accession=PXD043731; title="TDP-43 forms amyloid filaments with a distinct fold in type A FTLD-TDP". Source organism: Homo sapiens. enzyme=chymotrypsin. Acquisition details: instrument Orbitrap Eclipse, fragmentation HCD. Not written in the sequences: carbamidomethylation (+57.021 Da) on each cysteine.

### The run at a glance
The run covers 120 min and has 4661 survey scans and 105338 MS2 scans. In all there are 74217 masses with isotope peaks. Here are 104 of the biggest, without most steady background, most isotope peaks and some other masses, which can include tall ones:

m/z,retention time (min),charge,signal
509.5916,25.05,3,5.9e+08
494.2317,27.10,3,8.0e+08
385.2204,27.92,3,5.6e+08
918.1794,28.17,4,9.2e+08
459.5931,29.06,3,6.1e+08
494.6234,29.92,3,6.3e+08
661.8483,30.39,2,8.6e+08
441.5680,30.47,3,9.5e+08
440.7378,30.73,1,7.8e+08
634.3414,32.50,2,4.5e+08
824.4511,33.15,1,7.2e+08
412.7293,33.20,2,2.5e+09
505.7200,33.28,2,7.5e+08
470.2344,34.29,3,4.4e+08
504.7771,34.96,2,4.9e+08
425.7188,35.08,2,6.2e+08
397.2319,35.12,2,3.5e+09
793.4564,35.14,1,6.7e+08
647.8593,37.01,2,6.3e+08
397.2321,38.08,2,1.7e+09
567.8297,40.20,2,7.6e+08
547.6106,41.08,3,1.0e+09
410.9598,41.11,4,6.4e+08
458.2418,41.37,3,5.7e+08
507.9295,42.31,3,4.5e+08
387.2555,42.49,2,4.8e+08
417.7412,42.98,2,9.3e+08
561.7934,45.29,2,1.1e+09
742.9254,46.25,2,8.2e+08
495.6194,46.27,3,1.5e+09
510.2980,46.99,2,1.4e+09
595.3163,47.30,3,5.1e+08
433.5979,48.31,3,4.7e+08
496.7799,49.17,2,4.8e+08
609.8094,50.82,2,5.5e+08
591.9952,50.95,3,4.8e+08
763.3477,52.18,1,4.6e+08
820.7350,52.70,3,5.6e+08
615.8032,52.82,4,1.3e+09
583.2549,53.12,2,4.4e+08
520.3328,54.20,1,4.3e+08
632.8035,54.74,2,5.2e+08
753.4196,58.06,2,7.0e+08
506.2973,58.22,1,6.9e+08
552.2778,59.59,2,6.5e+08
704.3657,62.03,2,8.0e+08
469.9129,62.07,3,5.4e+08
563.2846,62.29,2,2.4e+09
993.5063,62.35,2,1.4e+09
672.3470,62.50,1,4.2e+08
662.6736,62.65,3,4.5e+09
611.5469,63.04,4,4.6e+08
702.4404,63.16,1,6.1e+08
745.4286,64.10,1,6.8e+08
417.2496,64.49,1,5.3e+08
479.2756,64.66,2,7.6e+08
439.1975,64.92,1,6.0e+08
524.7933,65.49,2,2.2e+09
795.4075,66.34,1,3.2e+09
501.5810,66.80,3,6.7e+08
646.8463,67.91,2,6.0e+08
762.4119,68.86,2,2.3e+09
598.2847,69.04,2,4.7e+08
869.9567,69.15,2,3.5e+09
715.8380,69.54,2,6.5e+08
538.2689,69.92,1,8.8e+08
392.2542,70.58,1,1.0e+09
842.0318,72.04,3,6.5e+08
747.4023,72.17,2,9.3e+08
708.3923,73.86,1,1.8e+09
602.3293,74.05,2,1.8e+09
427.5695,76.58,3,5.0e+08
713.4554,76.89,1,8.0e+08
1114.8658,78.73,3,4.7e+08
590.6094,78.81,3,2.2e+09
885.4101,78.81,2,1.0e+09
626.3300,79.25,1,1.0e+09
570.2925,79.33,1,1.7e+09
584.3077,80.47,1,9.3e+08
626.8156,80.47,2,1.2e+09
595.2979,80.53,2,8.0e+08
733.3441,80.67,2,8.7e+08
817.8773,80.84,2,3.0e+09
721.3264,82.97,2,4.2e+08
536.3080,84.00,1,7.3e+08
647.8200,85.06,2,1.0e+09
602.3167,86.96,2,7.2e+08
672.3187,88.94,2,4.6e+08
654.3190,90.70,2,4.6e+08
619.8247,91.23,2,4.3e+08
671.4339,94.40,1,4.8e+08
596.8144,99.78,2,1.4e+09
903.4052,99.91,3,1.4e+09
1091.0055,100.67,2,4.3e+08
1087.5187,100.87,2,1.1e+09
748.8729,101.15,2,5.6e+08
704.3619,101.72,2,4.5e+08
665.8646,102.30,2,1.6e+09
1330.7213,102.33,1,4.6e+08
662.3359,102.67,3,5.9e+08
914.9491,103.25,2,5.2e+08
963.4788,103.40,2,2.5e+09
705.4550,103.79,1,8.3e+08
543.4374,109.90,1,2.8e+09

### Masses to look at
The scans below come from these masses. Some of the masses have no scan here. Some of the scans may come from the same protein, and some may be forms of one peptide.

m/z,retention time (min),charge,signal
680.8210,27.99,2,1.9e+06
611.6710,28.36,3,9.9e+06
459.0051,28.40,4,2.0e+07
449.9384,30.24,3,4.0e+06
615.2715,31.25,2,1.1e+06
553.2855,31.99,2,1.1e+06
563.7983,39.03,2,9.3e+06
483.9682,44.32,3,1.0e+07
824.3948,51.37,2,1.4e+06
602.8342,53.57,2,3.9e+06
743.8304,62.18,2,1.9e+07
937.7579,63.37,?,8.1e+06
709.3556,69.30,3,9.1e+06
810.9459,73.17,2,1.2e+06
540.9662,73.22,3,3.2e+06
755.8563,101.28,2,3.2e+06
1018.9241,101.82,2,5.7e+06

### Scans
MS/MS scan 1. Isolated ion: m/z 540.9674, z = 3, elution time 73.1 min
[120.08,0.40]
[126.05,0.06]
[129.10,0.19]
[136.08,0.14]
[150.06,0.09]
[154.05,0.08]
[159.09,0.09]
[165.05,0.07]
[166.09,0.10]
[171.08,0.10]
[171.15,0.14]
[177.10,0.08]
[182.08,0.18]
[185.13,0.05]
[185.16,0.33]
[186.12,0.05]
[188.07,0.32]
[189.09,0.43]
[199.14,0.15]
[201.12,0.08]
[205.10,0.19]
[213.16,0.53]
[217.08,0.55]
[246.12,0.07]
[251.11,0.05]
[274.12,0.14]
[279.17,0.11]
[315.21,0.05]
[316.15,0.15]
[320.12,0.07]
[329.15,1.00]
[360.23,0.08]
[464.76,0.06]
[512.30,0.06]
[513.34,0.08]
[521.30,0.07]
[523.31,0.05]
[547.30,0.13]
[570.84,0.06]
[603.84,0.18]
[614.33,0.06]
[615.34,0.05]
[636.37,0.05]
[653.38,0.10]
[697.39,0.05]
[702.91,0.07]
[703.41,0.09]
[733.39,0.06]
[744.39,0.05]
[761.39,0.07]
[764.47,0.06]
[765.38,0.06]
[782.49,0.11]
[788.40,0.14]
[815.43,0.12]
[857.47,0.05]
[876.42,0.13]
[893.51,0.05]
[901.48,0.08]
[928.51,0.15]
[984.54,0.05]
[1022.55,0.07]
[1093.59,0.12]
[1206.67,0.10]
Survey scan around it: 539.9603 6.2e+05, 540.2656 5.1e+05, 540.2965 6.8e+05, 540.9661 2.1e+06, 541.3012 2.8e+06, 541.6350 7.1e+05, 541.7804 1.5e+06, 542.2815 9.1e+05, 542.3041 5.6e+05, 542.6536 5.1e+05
First choice: SEVVLAEEKATGKLF
Estimated confidence: 99%
From: Calcium/calmodulin-dependent protein kinase type 1D (CAMK1D, Q8IU85)
Peaks accounted for:
m/z 120.08: immonium F
m/z 166.09: y(1)
m/z 189.09: a(2)
m/z 217.08: b(2)
m/z 279.17: y(2)
m/z 316.15: b(3)
m/z 547.30: y(10)++
m/z 603.84: y(11)++
m/z 636.37: y(6)
m/z 653.38: y(12)++
m/z 702.91: y(13)++
m/z 703.41: y(13)++ isotope
m/z 764.47: y(7)
m/z 893.51: y(8)
m/z 1022.55: y(9)
m/z 1093.59: y(10)
m/z 1206.67: y(11)

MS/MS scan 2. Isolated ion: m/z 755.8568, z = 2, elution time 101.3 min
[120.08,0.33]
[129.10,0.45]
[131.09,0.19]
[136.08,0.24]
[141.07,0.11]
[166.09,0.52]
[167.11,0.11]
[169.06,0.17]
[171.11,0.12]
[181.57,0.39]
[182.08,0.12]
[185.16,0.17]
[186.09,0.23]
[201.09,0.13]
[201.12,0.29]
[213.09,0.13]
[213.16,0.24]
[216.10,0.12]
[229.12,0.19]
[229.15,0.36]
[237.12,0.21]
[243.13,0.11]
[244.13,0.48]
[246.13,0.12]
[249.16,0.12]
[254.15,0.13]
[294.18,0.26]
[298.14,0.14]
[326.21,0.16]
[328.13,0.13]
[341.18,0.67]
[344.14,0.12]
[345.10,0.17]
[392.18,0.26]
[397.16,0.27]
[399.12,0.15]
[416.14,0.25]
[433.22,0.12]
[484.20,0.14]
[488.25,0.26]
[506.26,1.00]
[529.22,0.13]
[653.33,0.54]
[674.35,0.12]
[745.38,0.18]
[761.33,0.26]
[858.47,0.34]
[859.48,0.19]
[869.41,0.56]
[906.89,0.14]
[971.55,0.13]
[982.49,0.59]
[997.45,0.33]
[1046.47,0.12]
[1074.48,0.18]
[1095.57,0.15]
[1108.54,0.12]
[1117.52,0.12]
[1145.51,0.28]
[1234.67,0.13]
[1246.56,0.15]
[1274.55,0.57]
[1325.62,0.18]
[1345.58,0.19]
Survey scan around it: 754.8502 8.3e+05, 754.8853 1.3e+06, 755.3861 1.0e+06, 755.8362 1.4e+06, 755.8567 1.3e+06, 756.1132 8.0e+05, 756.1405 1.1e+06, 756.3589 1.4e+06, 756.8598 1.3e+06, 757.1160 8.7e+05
First choice: ANDDLLSEFPDKF
Estimated confidence: 99%
From: Disks large homolog 4 (DLG4, P78352)
Peaks accounted for:
m/z 120.08: immonium F
m/z 166.09: y(1)
m/z 169.06: b(2)-NH3
m/z 186.09: b(2)
m/z 294.18: y(2)
m/z 341.18: int PDK
m/z 344.14: int DDL
m/z 345.10: int NDD
m/z 392.18: y(3)-NH3
m/z 399.12: b(4)-NH3
m/z 416.14: b(4)
m/z 488.25: y(4)-H2O
m/z 506.26: y(4)
m/z 529.22: b(5)
m/z 653.33: y(5)
m/z 869.41: y(7)
m/z 982.49: y(8)
m/z 1095.57: y(9)
m/z 1325.62: y(11)

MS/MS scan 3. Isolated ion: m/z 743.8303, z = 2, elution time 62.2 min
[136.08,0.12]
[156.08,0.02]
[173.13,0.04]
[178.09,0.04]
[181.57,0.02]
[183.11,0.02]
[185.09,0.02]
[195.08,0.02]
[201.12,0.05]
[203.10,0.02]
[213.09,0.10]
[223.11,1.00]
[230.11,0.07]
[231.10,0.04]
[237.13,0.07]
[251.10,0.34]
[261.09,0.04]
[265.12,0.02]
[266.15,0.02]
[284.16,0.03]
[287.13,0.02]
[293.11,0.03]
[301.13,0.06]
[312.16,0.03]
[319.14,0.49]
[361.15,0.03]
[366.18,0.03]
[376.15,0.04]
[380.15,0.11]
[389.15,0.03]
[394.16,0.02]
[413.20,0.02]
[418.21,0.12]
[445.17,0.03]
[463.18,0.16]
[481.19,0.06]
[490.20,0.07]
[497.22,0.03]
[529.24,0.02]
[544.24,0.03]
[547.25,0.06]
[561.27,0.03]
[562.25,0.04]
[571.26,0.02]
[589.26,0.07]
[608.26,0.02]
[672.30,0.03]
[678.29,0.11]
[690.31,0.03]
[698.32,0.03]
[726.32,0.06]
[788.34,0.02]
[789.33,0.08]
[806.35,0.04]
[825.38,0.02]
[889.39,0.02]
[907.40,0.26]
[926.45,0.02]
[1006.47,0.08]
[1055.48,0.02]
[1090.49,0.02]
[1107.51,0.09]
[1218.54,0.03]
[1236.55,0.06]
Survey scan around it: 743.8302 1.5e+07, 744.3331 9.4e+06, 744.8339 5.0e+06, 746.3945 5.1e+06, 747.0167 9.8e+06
First choice: SYETVTQMEVHY
Estimated confidence: 99%
From: Disks large homolog 4 (DLG4, P78352)
Peaks accounted for:
m/z 136.08: immonium Y
m/z 173.13: int TV-CO
m/z 183.11: int TV-H2O
m/z 201.12: int TV
m/z 203.10: int ET-CO
m/z 213.09: int ET-H2O
m/z 223.11: a(2)
m/z 230.11: int TQ
m/z 231.10: int ET
m/z 237.13: int VH
m/z 251.10: b(2)
m/z 261.09: int ME
m/z 265.12: int YE-CO
m/z 293.11: int YE
m/z 301.13: y(2)-H2O
m/z 319.14: y(2)
m/z 361.15: int TQM
m/z 366.18: int EVH
m/z 376.15: int YET-H2O
m/z 380.15: b(3)
m/z 389.15: int QME
m/z 394.16: int YET
m/z 418.21: y(3)
m/z 463.18: b(4)-H2O
m/z 481.19: b(4)
m/z 490.20: int TQME
m/z 497.22: int MEVH
m/z 529.24: y(4)-H2O
m/z 547.25: y(4)
m/z 562.25: b(5)-H2O
m/z 678.29: y(5)
m/z 788.34: y(6)-H2O
m/z 789.33: y(6)-NH3
m/z 806.35: y(6)
m/z 889.39: y(7)-H2O
m/z 907.40: y(7)
m/z 1006.47: y(8)
m/z 1090.49: y(9)-NH3
m/z 1107.51: y(9)
m/z 1218.54: y(10)-H2O
m/z 1236.55: y(10)

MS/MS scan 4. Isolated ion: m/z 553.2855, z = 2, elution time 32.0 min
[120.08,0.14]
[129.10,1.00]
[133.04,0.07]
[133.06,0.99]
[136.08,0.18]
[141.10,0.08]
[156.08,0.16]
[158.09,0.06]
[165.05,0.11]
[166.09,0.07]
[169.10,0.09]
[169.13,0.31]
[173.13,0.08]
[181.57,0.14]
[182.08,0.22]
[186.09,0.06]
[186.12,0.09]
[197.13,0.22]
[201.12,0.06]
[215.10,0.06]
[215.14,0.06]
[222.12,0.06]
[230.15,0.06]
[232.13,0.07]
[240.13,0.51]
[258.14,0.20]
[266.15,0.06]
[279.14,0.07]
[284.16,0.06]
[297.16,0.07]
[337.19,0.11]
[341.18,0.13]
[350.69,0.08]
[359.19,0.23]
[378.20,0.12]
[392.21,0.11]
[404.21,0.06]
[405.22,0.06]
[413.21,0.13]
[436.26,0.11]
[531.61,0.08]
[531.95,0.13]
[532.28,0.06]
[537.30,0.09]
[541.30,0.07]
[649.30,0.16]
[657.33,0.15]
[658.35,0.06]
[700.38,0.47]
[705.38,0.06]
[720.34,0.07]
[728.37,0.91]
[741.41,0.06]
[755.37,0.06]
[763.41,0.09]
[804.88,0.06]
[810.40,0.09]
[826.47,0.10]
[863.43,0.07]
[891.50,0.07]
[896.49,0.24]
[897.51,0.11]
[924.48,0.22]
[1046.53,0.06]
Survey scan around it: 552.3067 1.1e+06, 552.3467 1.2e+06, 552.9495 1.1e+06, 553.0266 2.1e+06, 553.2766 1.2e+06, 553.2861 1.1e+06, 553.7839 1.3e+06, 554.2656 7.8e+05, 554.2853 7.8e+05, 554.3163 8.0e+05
First choice: SERVGAGAPVY
Estimated confidence: 80%
From: Histone H2A type 1-B/E (H2AC4, P04908) (or a close relative), if the peptide is right
Peaks accounted for:
m/z 136.08: immonium Y
m/z 182.08: y(1)
m/z 378.20: y(3)
m/z 404.21: b(9)-H2O++
m/z 413.21: b(9)++
m/z 657.33: b(7)
m/z 700.38: a(8)
m/z 728.37: b(8)
m/z 896.49: a(10)
m/z 924.48: b(10)

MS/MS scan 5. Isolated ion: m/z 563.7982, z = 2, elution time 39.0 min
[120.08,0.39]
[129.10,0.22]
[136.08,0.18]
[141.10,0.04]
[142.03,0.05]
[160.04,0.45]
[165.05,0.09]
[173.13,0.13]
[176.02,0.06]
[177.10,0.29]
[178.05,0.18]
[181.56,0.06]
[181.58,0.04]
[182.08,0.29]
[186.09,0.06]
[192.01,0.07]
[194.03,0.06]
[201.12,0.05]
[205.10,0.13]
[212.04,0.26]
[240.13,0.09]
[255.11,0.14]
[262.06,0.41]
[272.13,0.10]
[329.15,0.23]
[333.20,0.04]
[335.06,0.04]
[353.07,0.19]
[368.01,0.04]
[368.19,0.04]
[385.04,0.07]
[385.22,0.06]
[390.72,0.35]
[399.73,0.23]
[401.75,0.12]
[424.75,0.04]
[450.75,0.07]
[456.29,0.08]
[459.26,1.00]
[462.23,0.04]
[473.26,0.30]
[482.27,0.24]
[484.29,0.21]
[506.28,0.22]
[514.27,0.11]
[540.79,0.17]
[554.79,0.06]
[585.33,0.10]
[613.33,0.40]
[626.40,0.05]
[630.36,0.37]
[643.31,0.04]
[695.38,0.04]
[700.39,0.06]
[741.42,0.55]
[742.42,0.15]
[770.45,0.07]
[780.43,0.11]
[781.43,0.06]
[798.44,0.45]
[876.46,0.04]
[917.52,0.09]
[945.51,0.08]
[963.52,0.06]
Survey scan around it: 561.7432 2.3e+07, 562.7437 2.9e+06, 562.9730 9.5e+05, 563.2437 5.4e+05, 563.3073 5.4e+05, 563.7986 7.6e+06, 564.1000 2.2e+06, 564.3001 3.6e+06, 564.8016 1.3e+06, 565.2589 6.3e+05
First choice: DRIVEKGFY
Estimated confidence: 99%
From: Calcium/calmodulin-dependent protein kinase type 1D (CAMK1D, Q8IU85) (or a close relative)
Peaks accounted for:
m/z 120.08: immonium F
m/z 136.08: immonium Y
m/z 177.10: int GF-CO
m/z 182.08: y(1)
m/z 205.10: int GF
m/z 255.11: b(2)-NH3
m/z 272.13: b(2)
m/z 329.15: y(2)
m/z 368.19: b(3)-NH3
m/z 385.22: b(3)
m/z 390.72: b(7)-H2O++
m/z 399.73: b(7)++
m/z 456.29: a(4)
m/z 462.23: int EKGF
m/z 473.26: b(8)++
m/z 484.29: b(4)
m/z 506.28: y(8)++
m/z 514.27: y(4)
m/z 554.79: parent-H2O++
m/z 585.33: a(5)
m/z 613.33: b(5)
m/z 643.31: y(5)
m/z 741.42: b(6)
m/z 770.45: a(7)
m/z 780.43: b(7)-H2O
m/z 781.43: b(7)-NH3
m/z 798.44: b(7)
m/z 917.52: a(8)
m/z 945.51: b(8)

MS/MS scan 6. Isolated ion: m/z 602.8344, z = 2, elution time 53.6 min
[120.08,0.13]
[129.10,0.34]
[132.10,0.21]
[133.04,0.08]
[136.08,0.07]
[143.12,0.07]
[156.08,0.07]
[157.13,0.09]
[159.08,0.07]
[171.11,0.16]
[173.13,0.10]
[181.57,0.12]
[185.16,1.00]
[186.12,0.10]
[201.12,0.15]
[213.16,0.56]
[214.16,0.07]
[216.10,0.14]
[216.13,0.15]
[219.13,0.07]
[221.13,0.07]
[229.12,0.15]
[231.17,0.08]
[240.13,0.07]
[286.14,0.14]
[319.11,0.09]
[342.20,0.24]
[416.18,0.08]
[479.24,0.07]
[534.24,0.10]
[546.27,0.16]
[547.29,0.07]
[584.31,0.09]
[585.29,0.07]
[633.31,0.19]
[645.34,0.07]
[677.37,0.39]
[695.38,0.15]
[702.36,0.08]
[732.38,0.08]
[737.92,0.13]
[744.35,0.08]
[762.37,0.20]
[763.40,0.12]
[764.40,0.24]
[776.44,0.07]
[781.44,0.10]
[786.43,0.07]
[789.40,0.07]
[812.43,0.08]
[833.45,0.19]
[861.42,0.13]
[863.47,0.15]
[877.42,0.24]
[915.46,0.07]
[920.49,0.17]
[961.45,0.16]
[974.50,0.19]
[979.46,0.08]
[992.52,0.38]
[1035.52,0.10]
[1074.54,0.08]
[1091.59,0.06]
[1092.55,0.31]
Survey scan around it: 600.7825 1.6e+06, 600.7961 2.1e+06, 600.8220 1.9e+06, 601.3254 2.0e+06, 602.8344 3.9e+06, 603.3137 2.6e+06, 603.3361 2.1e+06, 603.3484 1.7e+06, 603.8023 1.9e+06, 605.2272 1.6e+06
First choice: IVEVSKSACVL
Estimated confidence: 99%
From: Disco-interacting protein 2 homolog A (DIP2A, Q14689)
Peaks accounted for:
m/z 132.10: y(1)
m/z 133.04: immonium C(cam)
m/z 185.16: a(2)
m/z 213.16: b(2)
m/z 231.17: y(2)
m/z 319.11: int SAC
m/z 342.20: b(3)
m/z 479.24: b(9)-NH3++
m/z 677.37: y(6)
m/z 764.40: y(7)
m/z 863.47: y(8)
m/z 974.50: b(9)
m/z 992.52: y(9)
m/z 1074.54: y(10)-NH3
m/z 1091.59: y(10)

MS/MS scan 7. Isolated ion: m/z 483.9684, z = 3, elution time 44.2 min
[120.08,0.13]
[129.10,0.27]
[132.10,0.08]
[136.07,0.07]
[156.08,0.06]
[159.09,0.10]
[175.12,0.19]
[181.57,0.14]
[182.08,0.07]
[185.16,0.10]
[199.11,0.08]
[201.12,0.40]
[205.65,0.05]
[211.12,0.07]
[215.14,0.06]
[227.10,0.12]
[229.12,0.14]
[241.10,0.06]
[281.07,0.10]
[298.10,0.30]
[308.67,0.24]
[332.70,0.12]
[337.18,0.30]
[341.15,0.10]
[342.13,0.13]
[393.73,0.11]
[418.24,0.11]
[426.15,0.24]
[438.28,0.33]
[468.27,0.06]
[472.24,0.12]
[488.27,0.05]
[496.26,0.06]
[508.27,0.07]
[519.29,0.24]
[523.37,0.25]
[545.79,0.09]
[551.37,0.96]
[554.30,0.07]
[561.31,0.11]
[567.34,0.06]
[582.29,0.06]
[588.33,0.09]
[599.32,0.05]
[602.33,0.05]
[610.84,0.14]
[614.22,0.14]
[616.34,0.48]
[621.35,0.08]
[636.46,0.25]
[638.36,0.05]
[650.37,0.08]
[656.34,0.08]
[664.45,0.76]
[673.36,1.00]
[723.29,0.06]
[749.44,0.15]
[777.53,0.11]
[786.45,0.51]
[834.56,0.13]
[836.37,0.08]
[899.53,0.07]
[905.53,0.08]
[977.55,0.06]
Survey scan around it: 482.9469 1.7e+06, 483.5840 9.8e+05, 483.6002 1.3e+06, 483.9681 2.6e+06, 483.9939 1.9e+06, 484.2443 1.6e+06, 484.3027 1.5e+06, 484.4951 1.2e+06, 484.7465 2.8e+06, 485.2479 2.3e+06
First choice: ARPIIILGPTKDR
Estimated confidence: 99%
From: Disks large homolog 4 (DLG4, P78352)
Peaks accounted for:
m/z 175.12: y(1)
m/z 199.11: int PT
m/z 211.12: b(2)-NH3
m/z 308.67: y(5)++
m/z 337.18: y(6)++
m/z 393.73: y(7)++
m/z 418.24: y(3)
m/z 438.28: b(4)
m/z 519.29: y(4)
m/z 523.37: a(5)
m/z 551.37: b(5)
m/z 599.32: y(5)-NH3
m/z 616.34: y(5)
m/z 636.46: a(6)
m/z 656.34: y(6)-NH3
m/z 664.45: b(6)
m/z 673.36: y(6)
m/z 777.53: b(7)
m/z 786.45: y(7)
m/z 834.56: b(8)
m/z 899.53: y(8)

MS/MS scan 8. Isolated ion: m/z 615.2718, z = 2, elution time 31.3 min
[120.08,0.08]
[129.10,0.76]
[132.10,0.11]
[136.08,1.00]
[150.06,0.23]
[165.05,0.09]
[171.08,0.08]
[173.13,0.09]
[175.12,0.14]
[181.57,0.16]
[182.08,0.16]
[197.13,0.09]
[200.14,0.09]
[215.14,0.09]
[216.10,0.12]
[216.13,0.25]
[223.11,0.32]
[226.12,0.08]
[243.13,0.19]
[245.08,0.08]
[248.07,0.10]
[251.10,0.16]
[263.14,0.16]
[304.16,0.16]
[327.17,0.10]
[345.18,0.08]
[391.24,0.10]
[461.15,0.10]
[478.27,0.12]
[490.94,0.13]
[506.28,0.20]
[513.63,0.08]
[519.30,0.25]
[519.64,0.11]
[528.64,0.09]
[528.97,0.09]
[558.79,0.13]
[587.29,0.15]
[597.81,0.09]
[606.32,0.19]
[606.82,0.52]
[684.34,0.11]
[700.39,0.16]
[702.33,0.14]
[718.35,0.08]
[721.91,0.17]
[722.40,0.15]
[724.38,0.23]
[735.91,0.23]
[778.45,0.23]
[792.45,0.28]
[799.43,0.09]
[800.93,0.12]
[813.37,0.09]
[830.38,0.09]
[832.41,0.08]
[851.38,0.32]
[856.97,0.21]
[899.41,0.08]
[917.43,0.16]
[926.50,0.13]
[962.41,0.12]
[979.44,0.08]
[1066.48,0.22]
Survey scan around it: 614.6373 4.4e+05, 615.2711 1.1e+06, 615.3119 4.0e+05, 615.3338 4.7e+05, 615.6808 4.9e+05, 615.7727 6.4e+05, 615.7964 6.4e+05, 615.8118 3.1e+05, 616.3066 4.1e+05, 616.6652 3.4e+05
First choice: YSQDEESKIM
Estimated confidence: 99%
From: Calcium/calmodulin-dependent protein kinase type 1D (CAMK1D, Q8IU85)
Peaks accounted for:
m/z 136.08: immonium Y
m/z 150.06: y(1)
m/z 223.11: a(2)
m/z 251.10: b(2)
m/z 263.14: y(2)
m/z 304.16: y(5)++
m/z 327.17: int ESK-H2O
m/z 345.18: int ESK
m/z 391.24: y(3)
m/z 461.15: int DEES
m/z 478.27: y(4)
m/z 718.35: y(6)-H2O
m/z 851.38: y(7)
m/z 962.41: y(8)-NH3
m/z 979.44: y(8)
m/z 1066.48: y(9)

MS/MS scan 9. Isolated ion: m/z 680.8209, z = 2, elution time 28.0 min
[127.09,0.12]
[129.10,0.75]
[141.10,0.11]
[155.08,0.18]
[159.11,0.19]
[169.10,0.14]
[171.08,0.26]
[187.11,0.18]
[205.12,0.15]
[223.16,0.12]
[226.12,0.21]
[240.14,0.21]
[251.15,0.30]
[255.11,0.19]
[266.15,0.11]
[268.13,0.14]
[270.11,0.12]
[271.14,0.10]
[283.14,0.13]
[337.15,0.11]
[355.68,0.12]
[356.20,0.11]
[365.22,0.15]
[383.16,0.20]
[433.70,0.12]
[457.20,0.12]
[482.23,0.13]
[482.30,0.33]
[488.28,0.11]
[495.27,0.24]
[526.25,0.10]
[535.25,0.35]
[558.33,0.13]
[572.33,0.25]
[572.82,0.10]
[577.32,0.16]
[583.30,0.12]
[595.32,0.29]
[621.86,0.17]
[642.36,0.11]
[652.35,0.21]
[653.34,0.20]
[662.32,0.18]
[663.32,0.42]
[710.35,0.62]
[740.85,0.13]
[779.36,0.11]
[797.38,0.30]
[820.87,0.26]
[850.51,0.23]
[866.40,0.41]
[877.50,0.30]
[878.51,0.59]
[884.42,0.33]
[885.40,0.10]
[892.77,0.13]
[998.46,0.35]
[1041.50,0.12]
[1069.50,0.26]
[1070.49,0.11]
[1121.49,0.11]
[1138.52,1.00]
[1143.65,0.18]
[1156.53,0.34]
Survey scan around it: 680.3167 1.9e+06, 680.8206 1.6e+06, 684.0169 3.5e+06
First choice: HLGSSLDSSNASVS
Estimated confidence: 99%
From: Calcium/calmodulin-dependent protein kinase type 1D (CAMK1D, Q8IU85)
Peaks accounted for:
m/z 187.11: y(2)-H2O
m/z 205.12: y(2)
m/z 223.16: a(2)
m/z 251.15: b(2)
m/z 355.68: b(7)++
m/z 433.70: b(9)-H2O++
m/z 482.23: b(5)
m/z 526.25: b(11)-H2O++
m/z 535.25: b(11)++
m/z 595.32: b(6)
m/z 710.35: b(7)
m/z 797.38: b(8)
m/z 866.40: b(9)-H2O
m/z 884.42: b(9)
m/z 998.46: b(10)
m/z 1041.50: a(11)
m/z 1069.50: b(11)
m/z 1138.52: b(12)-H2O
m/z 1156.53: b(12)

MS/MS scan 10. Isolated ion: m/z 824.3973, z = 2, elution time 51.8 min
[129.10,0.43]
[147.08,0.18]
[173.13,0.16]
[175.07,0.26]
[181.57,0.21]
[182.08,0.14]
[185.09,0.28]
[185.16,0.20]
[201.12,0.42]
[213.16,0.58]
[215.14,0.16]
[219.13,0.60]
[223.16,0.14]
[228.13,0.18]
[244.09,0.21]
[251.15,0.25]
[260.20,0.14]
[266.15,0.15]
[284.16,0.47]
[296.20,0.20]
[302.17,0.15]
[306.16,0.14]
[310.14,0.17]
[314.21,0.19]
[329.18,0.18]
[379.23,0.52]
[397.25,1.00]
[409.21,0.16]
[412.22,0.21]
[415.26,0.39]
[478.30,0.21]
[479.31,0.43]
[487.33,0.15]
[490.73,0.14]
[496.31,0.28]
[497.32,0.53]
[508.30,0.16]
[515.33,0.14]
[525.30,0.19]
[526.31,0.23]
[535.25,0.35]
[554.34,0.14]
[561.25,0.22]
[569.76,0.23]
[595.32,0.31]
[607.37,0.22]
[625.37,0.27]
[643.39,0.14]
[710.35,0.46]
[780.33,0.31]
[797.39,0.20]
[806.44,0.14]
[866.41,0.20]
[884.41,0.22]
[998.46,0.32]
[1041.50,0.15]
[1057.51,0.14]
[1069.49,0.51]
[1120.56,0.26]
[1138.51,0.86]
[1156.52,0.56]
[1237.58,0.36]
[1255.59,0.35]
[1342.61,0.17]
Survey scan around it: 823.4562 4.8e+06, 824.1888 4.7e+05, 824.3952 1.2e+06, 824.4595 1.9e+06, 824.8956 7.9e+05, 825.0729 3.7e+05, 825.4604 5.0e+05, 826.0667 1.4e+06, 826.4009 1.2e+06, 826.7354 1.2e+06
Compared with scan 9, this peptide measures about 287.15 Da heavier. Shared peaks include scan 9's b(6), b(7), b(8), b(9), b(10), b(11), b(11)++ and b(12).
First choice: HLGSSLDSSNASVSSSL
Estimated confidence: 99%
From: Calcium/calmodulin-dependent protein kinase type 1D (CAMK1D, Q8IU85)
Peaks accounted for:
m/z 201.12: y(2)-H2O
m/z 219.13: y(2)
m/z 223.16: a(2)
m/z 251.15: b(2)
m/z 306.16: y(3)
m/z 490.73: b(10)-H2O++
m/z 535.25: b(11)++
m/z 569.76: b(12)-H2O++
m/z 595.32: b(6)
m/z 710.35: b(7)
m/z 797.39: b(8)
m/z 866.41: b(9)-H2O
m/z 884.41: b(9)
m/z 998.46: b(10)
m/z 1041.50: a(11)
m/z 1069.49: b(11)
m/z 1138.51: b(12)-H2O
m/z 1156.52: b(12)
m/z 1237.58: b(13)-H2O
m/z 1255.59: b(13)
m/z 1342.61: b(14)

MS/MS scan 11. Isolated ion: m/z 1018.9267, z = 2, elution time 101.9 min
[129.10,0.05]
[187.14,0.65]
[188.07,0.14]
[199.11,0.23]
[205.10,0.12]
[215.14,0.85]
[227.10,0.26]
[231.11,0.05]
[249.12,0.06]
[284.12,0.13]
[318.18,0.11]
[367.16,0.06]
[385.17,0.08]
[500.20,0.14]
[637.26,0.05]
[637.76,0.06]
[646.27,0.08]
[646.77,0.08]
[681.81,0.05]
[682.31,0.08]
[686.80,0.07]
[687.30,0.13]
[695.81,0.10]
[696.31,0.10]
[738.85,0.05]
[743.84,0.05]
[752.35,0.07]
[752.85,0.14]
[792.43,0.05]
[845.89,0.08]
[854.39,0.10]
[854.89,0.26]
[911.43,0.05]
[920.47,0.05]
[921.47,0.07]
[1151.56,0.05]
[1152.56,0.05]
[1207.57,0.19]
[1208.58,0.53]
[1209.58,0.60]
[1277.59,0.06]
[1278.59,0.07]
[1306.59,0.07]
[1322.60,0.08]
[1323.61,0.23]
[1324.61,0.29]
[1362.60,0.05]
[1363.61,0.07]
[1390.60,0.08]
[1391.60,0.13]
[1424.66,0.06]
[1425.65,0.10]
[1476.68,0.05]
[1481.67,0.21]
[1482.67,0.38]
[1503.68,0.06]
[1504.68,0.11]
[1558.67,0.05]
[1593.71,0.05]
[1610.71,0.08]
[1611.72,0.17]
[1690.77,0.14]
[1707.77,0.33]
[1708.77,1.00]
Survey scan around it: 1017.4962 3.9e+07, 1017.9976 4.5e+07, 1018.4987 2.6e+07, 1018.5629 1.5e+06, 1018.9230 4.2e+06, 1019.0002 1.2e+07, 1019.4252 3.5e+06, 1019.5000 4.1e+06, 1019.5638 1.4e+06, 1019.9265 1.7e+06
First choice: EFDSPYWDDISDSAKDF
Estimated confidence: 50%
From: Calcium/calmodulin-dependent protein kinase type 1D (CAMK1D, Q8IU85) (or a close relative), if the peptide is right
Peaks accounted for:
m/z 249.12: a(2)
m/z 682.31: y(6)
m/z 1558.67: y(13)

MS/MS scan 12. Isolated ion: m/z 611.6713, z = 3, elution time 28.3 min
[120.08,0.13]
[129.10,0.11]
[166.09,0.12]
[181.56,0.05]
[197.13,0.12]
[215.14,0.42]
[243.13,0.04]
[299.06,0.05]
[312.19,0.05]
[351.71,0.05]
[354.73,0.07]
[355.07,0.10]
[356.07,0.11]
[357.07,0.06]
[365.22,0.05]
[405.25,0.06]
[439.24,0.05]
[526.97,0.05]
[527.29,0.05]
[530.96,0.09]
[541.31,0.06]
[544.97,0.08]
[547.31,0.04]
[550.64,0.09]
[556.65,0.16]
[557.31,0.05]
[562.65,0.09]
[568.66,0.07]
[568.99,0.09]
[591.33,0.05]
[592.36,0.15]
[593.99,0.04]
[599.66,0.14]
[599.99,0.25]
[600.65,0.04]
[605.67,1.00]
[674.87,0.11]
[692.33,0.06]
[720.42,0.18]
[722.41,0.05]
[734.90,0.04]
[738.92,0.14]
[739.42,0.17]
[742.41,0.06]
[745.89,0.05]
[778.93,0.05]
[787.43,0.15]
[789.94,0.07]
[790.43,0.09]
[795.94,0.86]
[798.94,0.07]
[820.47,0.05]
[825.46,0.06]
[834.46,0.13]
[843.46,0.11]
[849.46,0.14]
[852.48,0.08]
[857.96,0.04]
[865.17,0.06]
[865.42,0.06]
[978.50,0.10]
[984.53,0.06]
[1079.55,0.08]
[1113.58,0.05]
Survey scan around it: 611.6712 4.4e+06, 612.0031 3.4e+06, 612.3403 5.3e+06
First choice: EINKRITEEQARKAF
Estimated confidence: 99%
From: Disks large homolog 4 (DLG4, P78352)
Peaks accounted for:
m/z 120.08: immonium F
m/z 166.09: y(1)
m/z 215.14: a(2)
m/z 243.13: b(2)
m/z 312.19: b(5)-H2O++
m/z 365.22: y(3)
m/z 530.96: y(13)+++
m/z 557.31: b(9)++
m/z 568.66: y(14)+++
m/z 568.99: y(14)+++ isotope
m/z 592.36: y(5)
m/z 605.67: parent-H2O+++
m/z 674.87: y(11)++
m/z 720.42: y(6)
m/z 734.90: b(12)++
m/z 738.92: y(12)++
m/z 739.42: y(12)++ isotope
m/z 787.43: y(13)-NH3++
m/z 789.94: b(13)-H2O++
m/z 790.43: b(13)-NH3++
m/z 795.94: y(13)++
m/z 798.94: b(13)++
m/z 825.46: b(14)-H2O++
m/z 834.46: b(14)++
m/z 843.46: y(14)-H2O++
m/z 849.46: y(7)
m/z 852.48: y(14)++
m/z 978.50: y(8)
m/z 984.53: b(8)
m/z 1079.55: y(9)
m/z 1113.58: b(9)

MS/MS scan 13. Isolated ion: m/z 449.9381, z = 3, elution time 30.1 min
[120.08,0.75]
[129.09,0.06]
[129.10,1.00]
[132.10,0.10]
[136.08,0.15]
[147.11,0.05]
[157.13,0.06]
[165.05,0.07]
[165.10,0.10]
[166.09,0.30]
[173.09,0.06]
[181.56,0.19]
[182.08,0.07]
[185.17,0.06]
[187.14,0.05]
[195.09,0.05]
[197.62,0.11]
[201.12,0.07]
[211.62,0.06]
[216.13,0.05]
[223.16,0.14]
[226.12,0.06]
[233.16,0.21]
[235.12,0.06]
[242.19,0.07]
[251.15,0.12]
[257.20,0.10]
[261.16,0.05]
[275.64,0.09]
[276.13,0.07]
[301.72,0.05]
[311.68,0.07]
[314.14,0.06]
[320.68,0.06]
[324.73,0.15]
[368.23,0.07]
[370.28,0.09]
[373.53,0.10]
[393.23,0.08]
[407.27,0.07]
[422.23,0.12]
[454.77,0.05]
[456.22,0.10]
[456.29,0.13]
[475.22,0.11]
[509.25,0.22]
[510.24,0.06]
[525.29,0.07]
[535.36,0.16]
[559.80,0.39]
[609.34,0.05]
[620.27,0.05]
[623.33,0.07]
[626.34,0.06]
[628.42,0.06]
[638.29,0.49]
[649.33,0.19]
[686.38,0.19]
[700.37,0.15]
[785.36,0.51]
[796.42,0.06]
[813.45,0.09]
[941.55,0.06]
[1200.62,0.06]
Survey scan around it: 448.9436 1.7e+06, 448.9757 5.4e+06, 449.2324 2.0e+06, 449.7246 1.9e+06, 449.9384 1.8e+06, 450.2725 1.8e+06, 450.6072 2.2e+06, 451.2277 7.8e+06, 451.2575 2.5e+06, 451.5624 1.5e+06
First choice: KKQAEDIKKIF
Estimated confidence: 99%
From: Calcium/calmodulin-dependent protein kinase type 1D (CAMK1D, Q8IU85)
Peaks accounted for:
m/z 120.08: immonium F
m/z 129.10: b(2)++
m/z 166.09: y(1)
m/z 257.20: b(2)
m/z 261.16: y(2)-H2O
m/z 324.73: y(5)++
m/z 368.23: b(3)-NH3
m/z 370.28: int IKK
m/z 407.27: y(3)
m/z 456.29: b(4)
m/z 535.36: y(4)
m/z 700.37: b(6)
m/z 796.42: b(7)-NH3
m/z 813.45: b(7)
m/z 941.55: b(8)

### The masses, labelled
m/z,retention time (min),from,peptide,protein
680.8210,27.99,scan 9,HLGSSLDSSNASVS,CAMK1D
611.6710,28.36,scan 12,EINKRITEEQARKAF,DLG4
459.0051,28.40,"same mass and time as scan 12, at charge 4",EINKRITEEQARKAF,DLG4
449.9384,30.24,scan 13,KKQAEDIKKIF,CAMK1D
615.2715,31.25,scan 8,YSQDEESKIM,CAMK1D
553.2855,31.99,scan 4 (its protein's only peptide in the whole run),SERVGAGAPVY (uncertain),"H2AC4 (or a close relative), if the peptide is right (rests on one peptide)"
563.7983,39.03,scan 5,DRIVEKGFY,CAMK1D (or a close relative)
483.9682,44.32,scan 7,ARPIIILGPTKDR,DLG4
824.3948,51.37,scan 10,HLGSSLDSSNASVSSSL,CAMK1D
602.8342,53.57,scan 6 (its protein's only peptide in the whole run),IVEVSKSACVL,DIP2A (rests on one peptide)
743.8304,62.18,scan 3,SYETVTQMEVHY,DLG4
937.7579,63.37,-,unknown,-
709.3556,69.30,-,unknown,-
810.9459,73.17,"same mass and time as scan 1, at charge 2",SEVVLAEEKATGKLF,CAMK1D
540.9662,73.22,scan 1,SEVVLAEEKATGKLF,CAMK1D
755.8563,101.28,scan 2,ANDDLLSEFPDKF,DLG4
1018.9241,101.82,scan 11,EFDSPYWDDISDSAKDF (uncertain),"CAMK1D (or a close relative), if the peptide is right"

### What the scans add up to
- Scans 1, 5, 8, 9, 10 and 13: 6 peptides of Calcium/calmodulin-dependent protein kinase type 1D (CAMK1D, Q8IU85). These scans cover residues 13-23, 35-49, 108-116, 153-162 and 323-339 of its 385 residues. 1 of the peptides could also come from a close relative. Scan 11 may belong here too.
- Scans 2, 3, 7 and 12: 4 peptides of Disks large homolog 4 (DLG4, P78352). These scans cover residues 522-559 and 660-674 of its 724 residues.